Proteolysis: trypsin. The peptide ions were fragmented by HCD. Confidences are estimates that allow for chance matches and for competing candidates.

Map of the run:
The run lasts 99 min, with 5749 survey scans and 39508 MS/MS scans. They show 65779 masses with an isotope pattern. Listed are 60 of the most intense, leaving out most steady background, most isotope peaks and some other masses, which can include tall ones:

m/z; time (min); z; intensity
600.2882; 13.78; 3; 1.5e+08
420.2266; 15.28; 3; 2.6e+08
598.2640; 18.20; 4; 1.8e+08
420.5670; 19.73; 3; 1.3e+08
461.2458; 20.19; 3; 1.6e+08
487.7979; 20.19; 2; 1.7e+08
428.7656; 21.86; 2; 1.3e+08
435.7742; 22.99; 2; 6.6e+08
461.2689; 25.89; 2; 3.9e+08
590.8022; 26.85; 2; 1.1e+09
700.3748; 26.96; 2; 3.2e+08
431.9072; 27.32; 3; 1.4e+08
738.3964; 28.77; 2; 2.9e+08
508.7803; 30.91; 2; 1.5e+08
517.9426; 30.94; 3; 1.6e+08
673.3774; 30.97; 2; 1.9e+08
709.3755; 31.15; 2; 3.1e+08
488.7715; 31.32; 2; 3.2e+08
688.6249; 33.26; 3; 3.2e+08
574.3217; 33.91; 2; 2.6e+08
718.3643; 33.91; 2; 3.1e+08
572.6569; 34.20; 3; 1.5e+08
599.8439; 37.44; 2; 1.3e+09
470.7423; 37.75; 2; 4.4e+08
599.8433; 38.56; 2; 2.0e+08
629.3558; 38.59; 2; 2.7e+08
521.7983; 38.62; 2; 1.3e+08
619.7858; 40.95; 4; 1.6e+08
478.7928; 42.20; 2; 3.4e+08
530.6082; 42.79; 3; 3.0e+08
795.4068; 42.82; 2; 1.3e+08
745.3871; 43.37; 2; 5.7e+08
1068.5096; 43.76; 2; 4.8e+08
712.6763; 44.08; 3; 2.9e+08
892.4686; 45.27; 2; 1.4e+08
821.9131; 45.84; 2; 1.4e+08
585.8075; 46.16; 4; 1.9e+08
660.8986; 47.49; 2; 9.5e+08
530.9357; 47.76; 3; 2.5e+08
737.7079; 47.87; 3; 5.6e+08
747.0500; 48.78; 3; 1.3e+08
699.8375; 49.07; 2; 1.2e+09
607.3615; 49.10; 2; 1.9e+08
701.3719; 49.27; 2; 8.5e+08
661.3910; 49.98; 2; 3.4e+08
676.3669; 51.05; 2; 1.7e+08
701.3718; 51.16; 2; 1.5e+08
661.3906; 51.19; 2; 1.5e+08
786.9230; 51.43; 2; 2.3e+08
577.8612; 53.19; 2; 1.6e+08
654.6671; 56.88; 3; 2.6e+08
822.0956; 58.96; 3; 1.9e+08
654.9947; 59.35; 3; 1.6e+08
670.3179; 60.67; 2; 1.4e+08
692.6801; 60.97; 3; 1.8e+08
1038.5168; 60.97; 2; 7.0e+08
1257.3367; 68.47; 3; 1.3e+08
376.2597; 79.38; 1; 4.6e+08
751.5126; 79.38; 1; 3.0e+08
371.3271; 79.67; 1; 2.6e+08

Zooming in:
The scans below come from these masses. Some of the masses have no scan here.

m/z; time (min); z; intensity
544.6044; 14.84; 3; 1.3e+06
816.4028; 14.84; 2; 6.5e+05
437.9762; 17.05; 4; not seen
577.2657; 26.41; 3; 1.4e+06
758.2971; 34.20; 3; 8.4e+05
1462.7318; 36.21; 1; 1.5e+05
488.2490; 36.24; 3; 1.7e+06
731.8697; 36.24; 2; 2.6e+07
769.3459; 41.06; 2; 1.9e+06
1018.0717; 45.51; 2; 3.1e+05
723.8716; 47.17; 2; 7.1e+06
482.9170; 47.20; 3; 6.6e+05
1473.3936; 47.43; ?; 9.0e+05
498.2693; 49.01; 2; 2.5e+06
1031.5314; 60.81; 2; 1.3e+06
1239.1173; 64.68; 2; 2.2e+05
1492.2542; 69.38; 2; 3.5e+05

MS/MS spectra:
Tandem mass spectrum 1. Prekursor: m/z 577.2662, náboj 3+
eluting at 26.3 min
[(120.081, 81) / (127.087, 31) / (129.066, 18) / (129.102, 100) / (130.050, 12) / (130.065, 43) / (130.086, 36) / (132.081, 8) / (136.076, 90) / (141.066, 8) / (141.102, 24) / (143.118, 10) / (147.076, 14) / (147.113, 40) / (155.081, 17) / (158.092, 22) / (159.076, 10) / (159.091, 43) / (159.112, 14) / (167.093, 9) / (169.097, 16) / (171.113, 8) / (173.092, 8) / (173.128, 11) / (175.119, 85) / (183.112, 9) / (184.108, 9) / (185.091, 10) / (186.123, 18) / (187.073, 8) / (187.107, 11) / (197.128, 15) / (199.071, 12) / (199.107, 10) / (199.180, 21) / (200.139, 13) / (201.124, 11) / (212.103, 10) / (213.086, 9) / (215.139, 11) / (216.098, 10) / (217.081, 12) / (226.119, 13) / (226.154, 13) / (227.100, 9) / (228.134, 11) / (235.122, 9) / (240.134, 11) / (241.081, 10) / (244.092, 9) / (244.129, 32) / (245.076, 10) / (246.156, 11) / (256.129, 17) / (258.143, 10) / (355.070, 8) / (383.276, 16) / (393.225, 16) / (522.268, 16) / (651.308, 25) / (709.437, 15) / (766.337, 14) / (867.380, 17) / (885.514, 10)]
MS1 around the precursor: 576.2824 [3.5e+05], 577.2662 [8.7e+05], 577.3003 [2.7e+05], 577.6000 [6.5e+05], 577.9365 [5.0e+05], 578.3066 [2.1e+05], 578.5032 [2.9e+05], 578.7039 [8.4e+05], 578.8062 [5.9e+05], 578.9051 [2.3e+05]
Proposed sequence: [Carbamidomethyl]-VSKSAWM[Oxidation]TDEEFAR, probability 0.35; else VSK[Carbamidomethyl]SAWM[Oxidation]TDEEFAR, probability 0.30; else [Carbamidomethyl]-VSKSAW[Oxidation]MTDEEFAR, probability 0.05
The site of the modification is ambiguous.
Annotated peaks (best match): 120.081: immonium F | 129.102: a1 | 158.092: y1-NH3 | 159.091: immonium W | 175.119: y1 | 226.119: b2-H2O | 244.129: b2 | 246.156: y2 | 393.225: y3 | 522.268: y4 | 651.308: y5 | 766.337: y6 | 867.380: y7

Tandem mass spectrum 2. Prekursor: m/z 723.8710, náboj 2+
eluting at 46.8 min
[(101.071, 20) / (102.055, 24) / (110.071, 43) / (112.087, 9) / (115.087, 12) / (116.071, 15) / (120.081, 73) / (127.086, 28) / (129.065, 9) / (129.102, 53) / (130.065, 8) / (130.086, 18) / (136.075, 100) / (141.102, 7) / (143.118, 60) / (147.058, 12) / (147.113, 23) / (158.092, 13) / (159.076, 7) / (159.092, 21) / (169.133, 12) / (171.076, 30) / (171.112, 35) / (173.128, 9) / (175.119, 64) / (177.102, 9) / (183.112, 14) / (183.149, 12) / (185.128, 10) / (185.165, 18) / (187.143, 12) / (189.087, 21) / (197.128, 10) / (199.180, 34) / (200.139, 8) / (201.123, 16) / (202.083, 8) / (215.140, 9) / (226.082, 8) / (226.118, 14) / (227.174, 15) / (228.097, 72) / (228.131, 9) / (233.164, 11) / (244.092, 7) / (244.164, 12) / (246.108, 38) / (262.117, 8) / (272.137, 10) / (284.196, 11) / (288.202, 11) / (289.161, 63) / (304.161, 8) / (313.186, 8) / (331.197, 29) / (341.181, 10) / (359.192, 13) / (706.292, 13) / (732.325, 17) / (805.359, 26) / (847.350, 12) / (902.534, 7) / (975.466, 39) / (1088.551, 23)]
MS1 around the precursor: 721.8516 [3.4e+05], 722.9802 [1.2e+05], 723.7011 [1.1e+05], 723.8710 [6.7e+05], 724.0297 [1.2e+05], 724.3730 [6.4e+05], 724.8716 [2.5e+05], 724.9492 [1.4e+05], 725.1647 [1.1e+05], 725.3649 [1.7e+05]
Proposed sequence: STGIIGIVNGMDNR, probability 0.99
Annotated peaks: 112.087: immonium R-NH3 | 158.092: y1-NH3 | 171.076: b2-H2O | 175.119: y1 | 189.087: b2 | 228.097: b3-H2O | 246.108: b3 | 272.137: y2-NH3 | 284.196: int(GII) | 289.161: y2 | 331.197: a4 | 341.181: b4-H2O | 359.192: b4 | 706.292: y6 | 805.359: y7 | 975.466: y9 | 1088.551: y10

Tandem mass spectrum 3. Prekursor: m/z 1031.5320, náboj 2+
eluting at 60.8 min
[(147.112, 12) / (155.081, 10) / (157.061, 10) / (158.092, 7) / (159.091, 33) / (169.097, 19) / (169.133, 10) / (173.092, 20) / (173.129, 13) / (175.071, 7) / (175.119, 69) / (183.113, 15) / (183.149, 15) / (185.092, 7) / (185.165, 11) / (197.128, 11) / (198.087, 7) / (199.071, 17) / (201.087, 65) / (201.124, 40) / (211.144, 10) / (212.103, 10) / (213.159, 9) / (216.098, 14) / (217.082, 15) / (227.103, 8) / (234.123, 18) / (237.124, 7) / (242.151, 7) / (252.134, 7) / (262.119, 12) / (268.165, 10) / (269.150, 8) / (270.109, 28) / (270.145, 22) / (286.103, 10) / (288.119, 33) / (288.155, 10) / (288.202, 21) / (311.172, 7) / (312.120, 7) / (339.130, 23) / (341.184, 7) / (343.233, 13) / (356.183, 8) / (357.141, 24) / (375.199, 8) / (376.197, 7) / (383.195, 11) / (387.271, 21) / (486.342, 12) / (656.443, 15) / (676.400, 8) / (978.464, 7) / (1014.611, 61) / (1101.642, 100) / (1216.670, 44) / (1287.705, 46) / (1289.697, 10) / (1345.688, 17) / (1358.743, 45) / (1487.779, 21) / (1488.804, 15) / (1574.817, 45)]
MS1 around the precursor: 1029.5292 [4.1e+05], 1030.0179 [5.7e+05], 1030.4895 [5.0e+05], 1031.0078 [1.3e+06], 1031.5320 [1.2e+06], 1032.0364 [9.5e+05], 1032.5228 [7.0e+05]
Proposed sequence: AESSLSEAADSPNFGLVVLR, probability 0.90
Annotated peaks: 157.061: int(SS-H2O) | 158.092: y1-NH3 | 173.092: a2 | 173.129: int(SL-CO) | 175.071: int(SS) | 175.119: y1 | 183.113: int(SL-H2O) | 185.092: int(SP) | 185.165: int(LV-CO) | 199.071: int(ES-H2O) | 201.087: b2 | 201.124: int(SL) | 212.103: int(PN) | 213.159: int(LV) | 217.082: int(ES) | 234.123: int(NF-CO) | 262.119: int(NF) | 270.109: b3-H2O | 270.145: int(SSL-H2O) | 288.119: b3 | 288.155: int(SSL) | 288.202: y2 | 357.141: b4-H2O | 387.271: y3 | 486.342: y4 | 656.443: y6 | 1014.611: y9 | 1101.642: y10 | 1216.670: y11 | 1287.705: y12 | 1358.743: y13 | 1487.779: y14 | 1574.817: y15

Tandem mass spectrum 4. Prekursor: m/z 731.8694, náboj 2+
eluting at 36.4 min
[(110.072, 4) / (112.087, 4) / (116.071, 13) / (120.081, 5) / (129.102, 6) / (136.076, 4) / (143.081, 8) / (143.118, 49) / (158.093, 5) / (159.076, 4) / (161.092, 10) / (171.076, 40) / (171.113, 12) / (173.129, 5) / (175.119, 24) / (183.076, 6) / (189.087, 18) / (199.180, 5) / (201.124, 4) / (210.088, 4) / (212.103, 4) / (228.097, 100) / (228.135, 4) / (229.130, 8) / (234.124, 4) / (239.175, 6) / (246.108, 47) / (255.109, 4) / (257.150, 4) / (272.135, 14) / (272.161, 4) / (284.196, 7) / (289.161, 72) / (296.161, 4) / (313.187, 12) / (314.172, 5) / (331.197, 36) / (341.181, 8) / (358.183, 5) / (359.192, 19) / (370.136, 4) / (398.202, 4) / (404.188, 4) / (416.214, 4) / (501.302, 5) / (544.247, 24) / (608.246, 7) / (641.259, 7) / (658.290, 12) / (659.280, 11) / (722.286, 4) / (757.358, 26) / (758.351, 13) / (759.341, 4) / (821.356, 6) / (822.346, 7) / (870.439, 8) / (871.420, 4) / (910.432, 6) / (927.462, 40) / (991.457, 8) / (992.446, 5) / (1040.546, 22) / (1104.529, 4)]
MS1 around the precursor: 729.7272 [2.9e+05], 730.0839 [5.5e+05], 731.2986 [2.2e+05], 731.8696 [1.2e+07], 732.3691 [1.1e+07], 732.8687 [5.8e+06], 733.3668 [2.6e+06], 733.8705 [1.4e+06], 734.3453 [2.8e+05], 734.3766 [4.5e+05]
Compared with scan 2, this peptide measures about 16.00 Da heavier. Shared peaks include that scan's b2, b3, b4, y1 and y2. Moved by the same mass: that scan's y6 to 722.286, y7 to 821.356, y9 to 991.457.
Proposed sequence: STGIIGIVNGM[Oxidation]DNR, probability 0.99
Annotated peaks: 112.087: immonium R-NH3 | 143.118: int(GI-CO) | 158.093: y1-NH3 | 159.076: int(TG) | 161.092: a2 | 171.076: b2-H2O | 171.113: int(GI) | 175.119: y1 | 189.087: b2 | 228.097: b3-H2O | 246.108: b3 | 272.135: y2-NH3 | 272.161: int(TGI) | 284.196: int(GII) | 289.161: y2 | 331.197: a4 | 341.181: b4-H2O | 359.192: b4 | 404.188: y3 | 544.247: y5-CH4SO | 608.246: y5 | 658.290: y6-CH4SO | 722.286: y6 | 757.358: y7-CH4SO | 821.356: y7 | 870.439: y8-CH4SO | 927.462: y9-CH4SO | 991.457: y9 | 1040.546: y10-CH4SO

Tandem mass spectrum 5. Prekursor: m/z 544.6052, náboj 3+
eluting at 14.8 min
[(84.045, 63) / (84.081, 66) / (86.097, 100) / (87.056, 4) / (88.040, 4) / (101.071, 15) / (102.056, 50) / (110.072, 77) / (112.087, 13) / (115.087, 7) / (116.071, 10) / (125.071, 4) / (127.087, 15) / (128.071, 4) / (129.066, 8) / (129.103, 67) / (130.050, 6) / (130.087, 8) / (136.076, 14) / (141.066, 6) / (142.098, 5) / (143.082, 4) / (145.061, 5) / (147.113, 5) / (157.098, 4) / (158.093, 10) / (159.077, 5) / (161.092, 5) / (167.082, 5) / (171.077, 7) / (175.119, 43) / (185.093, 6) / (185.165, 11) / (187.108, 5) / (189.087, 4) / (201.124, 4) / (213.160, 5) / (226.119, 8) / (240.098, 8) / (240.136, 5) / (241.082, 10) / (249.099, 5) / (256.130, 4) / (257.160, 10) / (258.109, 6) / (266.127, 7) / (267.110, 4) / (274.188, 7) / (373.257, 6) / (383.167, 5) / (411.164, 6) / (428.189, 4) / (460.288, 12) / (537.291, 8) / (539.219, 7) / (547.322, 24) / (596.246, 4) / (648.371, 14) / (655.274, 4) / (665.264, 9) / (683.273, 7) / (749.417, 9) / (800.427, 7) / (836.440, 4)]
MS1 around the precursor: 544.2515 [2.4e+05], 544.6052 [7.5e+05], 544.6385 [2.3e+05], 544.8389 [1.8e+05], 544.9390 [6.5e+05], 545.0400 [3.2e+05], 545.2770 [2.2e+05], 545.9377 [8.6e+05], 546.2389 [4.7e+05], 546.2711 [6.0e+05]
Proposed sequence: GSEHQGSLSTTSSVVR, probability 0.99
Annotated peaks: 84.045: immonium E-H2O | 86.097: immonium L/I | 101.071: immonium Q | 102.056: immonium E | 110.072: immonium H | 112.087: immonium R-NH3 | 145.061: b2 | 158.093: y1-NH3 | 161.092: int(ST-CO) | 171.077: int(ST-H2O) | 175.119: y1 | 187.108: int(SV) | 189.087: int(ST) | 201.124: int(SL) | 249.099: int(EH-H2O) | 257.160: y2-NH3 | 266.127: int(HQ) | 267.110: int(EH) | 274.188: y2 | 373.257: y3 | 383.167: a4 | 411.164: b4 | 460.288: y4 | 539.219: b5 | 547.322: y5 | 596.246: b6 | 648.371: y6 | 665.264: b7-H2O | 683.273: b7 | 749.417: y7

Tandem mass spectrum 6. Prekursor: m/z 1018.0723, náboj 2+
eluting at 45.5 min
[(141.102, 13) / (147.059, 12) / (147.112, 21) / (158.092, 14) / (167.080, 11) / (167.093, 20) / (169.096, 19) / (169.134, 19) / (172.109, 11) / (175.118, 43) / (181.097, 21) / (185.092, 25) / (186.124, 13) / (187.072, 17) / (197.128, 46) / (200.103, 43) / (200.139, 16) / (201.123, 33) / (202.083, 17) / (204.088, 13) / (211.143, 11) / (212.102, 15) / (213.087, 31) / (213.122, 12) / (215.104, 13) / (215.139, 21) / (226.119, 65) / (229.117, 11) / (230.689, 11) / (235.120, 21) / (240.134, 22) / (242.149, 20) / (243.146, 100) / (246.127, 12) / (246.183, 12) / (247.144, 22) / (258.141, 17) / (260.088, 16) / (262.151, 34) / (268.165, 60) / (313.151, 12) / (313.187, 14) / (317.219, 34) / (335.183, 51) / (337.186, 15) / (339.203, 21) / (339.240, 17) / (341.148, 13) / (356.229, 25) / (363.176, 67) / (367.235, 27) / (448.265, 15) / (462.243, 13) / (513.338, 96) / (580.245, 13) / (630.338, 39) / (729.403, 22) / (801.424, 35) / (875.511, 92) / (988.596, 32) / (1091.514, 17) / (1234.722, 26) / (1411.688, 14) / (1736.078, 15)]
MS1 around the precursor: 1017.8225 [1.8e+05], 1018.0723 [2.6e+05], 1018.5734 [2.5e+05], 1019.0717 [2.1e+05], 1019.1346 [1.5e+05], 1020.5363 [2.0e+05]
Proposed sequence: AK[Carbamyl]LSSGDVFVIPAGHPVAVK, probability 0.40
Annotated peaks: 147.112: y1 | 226.119: b2-NH3 | 243.146: b2 | 246.183: y2 | 260.088: int(SGD) | 268.165: int(PVA) | 317.219: y3 | 339.203: b3-NH3 | 356.229: b3 | 363.176: int(PAGH) | 367.235: int(PVAV) | 513.338: y5 | 801.424: b8 | 875.511: y9 | 988.596: y10 | 1234.722: y12

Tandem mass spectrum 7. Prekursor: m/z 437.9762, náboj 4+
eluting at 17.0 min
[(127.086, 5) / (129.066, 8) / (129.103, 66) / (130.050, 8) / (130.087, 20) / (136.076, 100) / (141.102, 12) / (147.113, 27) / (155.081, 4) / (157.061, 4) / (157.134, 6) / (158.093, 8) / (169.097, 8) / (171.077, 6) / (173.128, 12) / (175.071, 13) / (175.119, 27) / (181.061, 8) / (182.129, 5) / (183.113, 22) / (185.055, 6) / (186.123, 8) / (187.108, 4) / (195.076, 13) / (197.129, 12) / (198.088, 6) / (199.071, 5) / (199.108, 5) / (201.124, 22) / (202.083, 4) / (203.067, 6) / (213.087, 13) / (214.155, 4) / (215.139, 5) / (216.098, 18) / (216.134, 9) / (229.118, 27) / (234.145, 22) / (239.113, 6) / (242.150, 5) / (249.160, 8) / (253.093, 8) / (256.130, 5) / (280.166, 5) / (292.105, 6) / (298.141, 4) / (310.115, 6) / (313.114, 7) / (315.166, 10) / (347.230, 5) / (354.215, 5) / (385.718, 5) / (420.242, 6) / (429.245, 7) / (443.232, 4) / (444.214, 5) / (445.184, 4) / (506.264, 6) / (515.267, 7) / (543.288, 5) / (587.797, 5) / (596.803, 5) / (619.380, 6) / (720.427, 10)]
Proposed sequence: LDSQIYGDHTSK[Carbamidomethyl]ISK, probability 0.75
Annotated peaks: 129.103: y1-H2O | 130.087: y1-NH3 | 136.076: immonium Y | 147.113: y1 | 175.071: int(DS-CO) | 185.055: int(DS-H2O) | 198.088: int(SQ-H2O) | 201.124: a2 | 203.067: int(DS) | 214.155: int(QI-CO) | 216.098: int(SQ) | 216.134: y2-H2O | 229.118: b2 | 234.145: y2 | 239.113: int(HT) | 242.150: int(QI) | 253.093: int(DH) | 298.141: b3-H2O | 310.115: int(GDH) | 347.230: y3 | 420.242: y7-H2O^2 | 429.245: y7^2 | 444.214: b4 | 506.264: y9-H2O^2 | 515.267: y9^2 | 587.797: y10-H2O^2 | 596.803: y10^2 | 619.380: y5 | 720.427: y6

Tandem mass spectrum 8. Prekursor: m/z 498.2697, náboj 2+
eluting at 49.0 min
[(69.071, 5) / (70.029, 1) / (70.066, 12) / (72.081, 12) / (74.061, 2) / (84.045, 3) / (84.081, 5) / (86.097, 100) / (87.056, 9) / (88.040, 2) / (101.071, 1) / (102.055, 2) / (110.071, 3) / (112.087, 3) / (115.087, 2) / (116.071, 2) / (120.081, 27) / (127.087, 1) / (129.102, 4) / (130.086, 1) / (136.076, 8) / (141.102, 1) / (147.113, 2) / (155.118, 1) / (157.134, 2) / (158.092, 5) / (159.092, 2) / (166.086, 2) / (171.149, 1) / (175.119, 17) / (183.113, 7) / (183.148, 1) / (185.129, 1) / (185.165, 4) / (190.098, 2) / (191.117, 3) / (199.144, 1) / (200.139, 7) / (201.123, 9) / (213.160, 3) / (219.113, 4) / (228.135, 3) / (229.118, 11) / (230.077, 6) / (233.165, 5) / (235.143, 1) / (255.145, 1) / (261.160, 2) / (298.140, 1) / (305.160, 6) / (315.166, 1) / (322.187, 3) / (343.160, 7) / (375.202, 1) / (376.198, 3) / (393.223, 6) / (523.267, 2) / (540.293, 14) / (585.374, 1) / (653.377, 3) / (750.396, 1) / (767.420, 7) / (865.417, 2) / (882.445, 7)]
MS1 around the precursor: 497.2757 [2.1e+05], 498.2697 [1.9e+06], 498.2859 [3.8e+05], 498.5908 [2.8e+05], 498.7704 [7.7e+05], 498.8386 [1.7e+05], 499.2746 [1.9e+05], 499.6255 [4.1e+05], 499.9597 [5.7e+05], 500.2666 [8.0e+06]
Proposed sequence: IDNIFAFR, probability 0.99
Annotated peaks: 86.097: immonium L/I | 87.056: immonium N | 88.040: immonium D | 112.087: immonium R-NH3 | 120.081: immonium F | 158.092: y1-NH3 | 175.119: y1 | 191.117: int(FA-CO) | 200.139: int(NI-CO) | 201.123: a2 | 219.113: int(FA) | 228.135: int(NI) | 229.118: b2 | 230.077: int(DN) | 233.165: int(IF-CO) | 261.160: int(IF) | 305.160: y2-NH3 | 315.166: a3 | 322.187: y2 | 343.160: b3 | 375.202: int(NIF) | 376.198: y3-NH3 | 393.223: y3 | 523.267: y4-NH3 | 540.293: y4 | 653.377: y5 | 750.396: y6-NH3 | 767.420: y6 | 865.417: y7-NH3 | 882.445: y7

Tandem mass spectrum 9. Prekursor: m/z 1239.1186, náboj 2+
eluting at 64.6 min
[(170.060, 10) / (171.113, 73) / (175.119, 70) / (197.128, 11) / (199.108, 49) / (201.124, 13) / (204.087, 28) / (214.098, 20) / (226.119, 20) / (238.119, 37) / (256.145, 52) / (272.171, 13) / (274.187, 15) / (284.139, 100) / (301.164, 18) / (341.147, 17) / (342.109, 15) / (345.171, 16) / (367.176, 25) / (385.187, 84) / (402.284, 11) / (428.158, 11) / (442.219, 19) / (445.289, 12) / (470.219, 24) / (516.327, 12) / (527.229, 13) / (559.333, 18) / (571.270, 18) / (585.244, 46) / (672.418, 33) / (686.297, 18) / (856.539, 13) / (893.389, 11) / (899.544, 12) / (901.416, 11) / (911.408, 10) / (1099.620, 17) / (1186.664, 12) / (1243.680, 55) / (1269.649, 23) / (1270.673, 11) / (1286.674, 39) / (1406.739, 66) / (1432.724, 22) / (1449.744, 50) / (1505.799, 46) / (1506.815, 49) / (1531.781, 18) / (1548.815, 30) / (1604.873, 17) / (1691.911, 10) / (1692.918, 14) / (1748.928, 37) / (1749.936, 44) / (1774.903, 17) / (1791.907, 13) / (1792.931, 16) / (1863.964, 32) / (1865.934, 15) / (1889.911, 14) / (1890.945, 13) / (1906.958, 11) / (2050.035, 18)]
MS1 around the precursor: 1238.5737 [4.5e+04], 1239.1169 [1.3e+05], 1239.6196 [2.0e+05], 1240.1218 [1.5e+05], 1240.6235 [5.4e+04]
Proposed sequence: not identified

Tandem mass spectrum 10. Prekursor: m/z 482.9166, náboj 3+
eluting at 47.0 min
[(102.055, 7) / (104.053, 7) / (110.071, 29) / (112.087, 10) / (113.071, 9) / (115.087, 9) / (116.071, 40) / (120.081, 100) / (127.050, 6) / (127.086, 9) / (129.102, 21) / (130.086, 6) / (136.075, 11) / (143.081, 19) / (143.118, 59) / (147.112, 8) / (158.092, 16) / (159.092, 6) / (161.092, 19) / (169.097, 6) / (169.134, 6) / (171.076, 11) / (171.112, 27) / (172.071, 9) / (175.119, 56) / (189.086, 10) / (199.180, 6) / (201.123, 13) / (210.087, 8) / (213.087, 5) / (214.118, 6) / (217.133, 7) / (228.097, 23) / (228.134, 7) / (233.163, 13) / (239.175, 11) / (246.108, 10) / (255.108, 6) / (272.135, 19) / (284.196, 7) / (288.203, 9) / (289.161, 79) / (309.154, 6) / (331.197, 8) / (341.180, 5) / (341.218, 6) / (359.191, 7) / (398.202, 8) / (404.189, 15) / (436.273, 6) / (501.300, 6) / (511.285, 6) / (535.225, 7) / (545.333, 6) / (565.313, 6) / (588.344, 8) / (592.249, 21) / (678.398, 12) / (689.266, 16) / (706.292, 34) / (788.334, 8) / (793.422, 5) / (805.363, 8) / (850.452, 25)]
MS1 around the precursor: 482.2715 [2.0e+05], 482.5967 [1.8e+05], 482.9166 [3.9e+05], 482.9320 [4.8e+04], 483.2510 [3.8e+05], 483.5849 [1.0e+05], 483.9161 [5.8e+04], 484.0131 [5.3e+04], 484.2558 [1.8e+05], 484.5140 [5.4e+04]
The same neutral mass as scan 2, in a different charge state and at about the same time. The peaks in common include scan 2's b2, b3, b4, y1, y2, y6 and y7.
Proposed sequence: STGIIGIVNGMDNR, probability 0.99
Annotated peaks: 104.053: immonium M | 112.087: immonium R-NH3 | 158.092: y1-NH3 | 161.092: a2 | 171.076: b2-H2O | 175.119: y1 | 189.086: b2 | 228.097: b3-H2O | 246.108: b3 | 272.135: y2-NH3 | 284.196: int(GII) | 289.161: y2 | 331.197: a4 | 341.180: b4-H2O | 341.218: int(GIIG) | 359.191: b4 | 404.189: y3 | 511.285: b6-H2O | 535.225: y4 | 592.249: y5 | 689.266: y6-NH3 | 706.292: y6 | 788.334: y7-NH3 | 805.363: y7

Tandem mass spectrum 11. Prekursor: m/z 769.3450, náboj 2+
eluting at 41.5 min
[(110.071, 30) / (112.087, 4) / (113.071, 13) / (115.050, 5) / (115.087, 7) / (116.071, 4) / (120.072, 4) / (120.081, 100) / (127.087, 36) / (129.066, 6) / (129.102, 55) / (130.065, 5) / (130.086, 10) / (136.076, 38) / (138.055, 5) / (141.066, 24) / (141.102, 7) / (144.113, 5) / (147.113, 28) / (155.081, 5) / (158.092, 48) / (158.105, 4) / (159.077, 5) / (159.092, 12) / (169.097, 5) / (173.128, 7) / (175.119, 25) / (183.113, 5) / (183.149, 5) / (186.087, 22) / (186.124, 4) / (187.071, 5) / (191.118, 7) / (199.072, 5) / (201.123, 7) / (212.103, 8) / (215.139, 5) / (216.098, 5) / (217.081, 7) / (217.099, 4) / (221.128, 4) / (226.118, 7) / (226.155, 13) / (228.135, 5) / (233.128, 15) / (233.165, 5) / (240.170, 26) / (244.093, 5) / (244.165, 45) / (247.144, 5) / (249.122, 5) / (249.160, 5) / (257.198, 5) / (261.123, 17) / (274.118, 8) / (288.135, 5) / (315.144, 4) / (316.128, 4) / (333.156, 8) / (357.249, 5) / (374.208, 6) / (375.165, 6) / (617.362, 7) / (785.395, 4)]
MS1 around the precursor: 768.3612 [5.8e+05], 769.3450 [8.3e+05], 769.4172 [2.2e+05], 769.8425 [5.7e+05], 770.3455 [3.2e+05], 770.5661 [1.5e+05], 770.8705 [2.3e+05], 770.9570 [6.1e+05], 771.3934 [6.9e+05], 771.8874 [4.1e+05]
Proposed sequence: NAFDDDENPYLPK, probability 0.99
Annotated peaks: 120.081: immonium F | 129.102: y1-H2O | 130.086: y1-NH3 | 136.076: immonium Y | 147.113: y1 | 158.092: a2 | 186.087: b2 | 226.155: y2-H2O | 244.165: y2 | 315.144: b3-H2O | 316.128: b3-NH3 | 333.156: b3 | 357.249: y3 | 374.208: int(PYL) | 375.165: int(NPY) | 617.362: y5

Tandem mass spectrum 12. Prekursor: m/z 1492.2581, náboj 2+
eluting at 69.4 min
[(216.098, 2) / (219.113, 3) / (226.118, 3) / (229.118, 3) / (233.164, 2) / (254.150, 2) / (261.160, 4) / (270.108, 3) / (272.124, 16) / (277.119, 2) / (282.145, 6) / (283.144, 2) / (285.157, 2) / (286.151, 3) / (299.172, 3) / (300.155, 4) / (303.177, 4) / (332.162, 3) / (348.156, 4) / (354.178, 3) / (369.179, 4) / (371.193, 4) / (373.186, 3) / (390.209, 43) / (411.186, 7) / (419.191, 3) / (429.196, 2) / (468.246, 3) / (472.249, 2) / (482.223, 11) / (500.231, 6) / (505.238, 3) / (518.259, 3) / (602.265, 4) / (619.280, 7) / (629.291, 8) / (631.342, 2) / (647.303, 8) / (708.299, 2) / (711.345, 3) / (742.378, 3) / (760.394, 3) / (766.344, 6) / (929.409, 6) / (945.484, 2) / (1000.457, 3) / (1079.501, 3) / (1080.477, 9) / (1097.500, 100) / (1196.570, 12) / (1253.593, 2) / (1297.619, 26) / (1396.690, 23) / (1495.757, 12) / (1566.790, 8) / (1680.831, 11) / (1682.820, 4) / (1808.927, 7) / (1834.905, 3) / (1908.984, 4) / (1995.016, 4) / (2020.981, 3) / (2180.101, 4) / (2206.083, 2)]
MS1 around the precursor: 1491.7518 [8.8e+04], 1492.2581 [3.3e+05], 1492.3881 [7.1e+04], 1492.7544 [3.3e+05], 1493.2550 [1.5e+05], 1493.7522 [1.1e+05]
Proposed sequence: [Carbamidomethyl]-EIAEAYLGSAIKNAVVTVPAYFNDSQR, probability 0.70
Annotated peaks: 216.098: int(SQ) | 272.124: int(AEA) | 282.145: b2-H2O | 285.157: int(NAV) | 286.151: y2-NH3 | 300.155: b2 | 303.177: y2 | 332.162: int(PAY) | 371.193: b3 | 373.186: y3-NH3 | 390.209: y3 | 482.223: b4-H2O | 500.231: b4 | 505.238: y4 | 619.280: y5 | 708.299: int(PAYFND) | 766.344: y6 | 929.409: y7 | 1000.457: y8 | 1079.501: y9-H2O | 1080.477: y9-NH3 | 1097.500: y9 | 1196.570: y10 | 1297.619: y11 | 1396.690: y12 | 1495.757: y13 | 1566.790: y14 | 1680.831: y15 | 1808.927: y16

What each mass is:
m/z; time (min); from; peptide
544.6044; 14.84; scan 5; GSEHQGSLSTTSSVVR
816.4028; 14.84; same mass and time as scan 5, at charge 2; GSEHQGSLSTTSSVVR
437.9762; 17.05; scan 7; LDSQIYGDHTSK[Carbamidomethyl]ISK (uncertain)
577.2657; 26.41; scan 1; [Carbamidomethyl]-VSKSAWM[Oxidation]TDEEFAR (only a guess)
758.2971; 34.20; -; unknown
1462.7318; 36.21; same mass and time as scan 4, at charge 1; STGIIGIVNGM[Oxidation]DNR
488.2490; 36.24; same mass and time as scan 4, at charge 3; STGIIGIVNGM[Oxidation]DNR
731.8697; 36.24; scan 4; STGIIGIVNGM[Oxidation]DNR
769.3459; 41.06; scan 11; NAFDDDENPYLPK
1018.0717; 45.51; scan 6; AK[Carbamyl]LSSGDVFVIPAGHPVAVK (only a guess)
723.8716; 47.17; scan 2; STGIIGIVNGMDNR
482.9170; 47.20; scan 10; STGIIGIVNGMDNR
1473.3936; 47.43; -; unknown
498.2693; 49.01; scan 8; IDNIFAFR
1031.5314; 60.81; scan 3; AESSLSEAADSPNFGLVVLR
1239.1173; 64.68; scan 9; unknown
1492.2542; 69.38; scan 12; [Carbamidomethyl]-EIAEAYLGSAIKNAVVTVPAYFNDSQR (uncertain)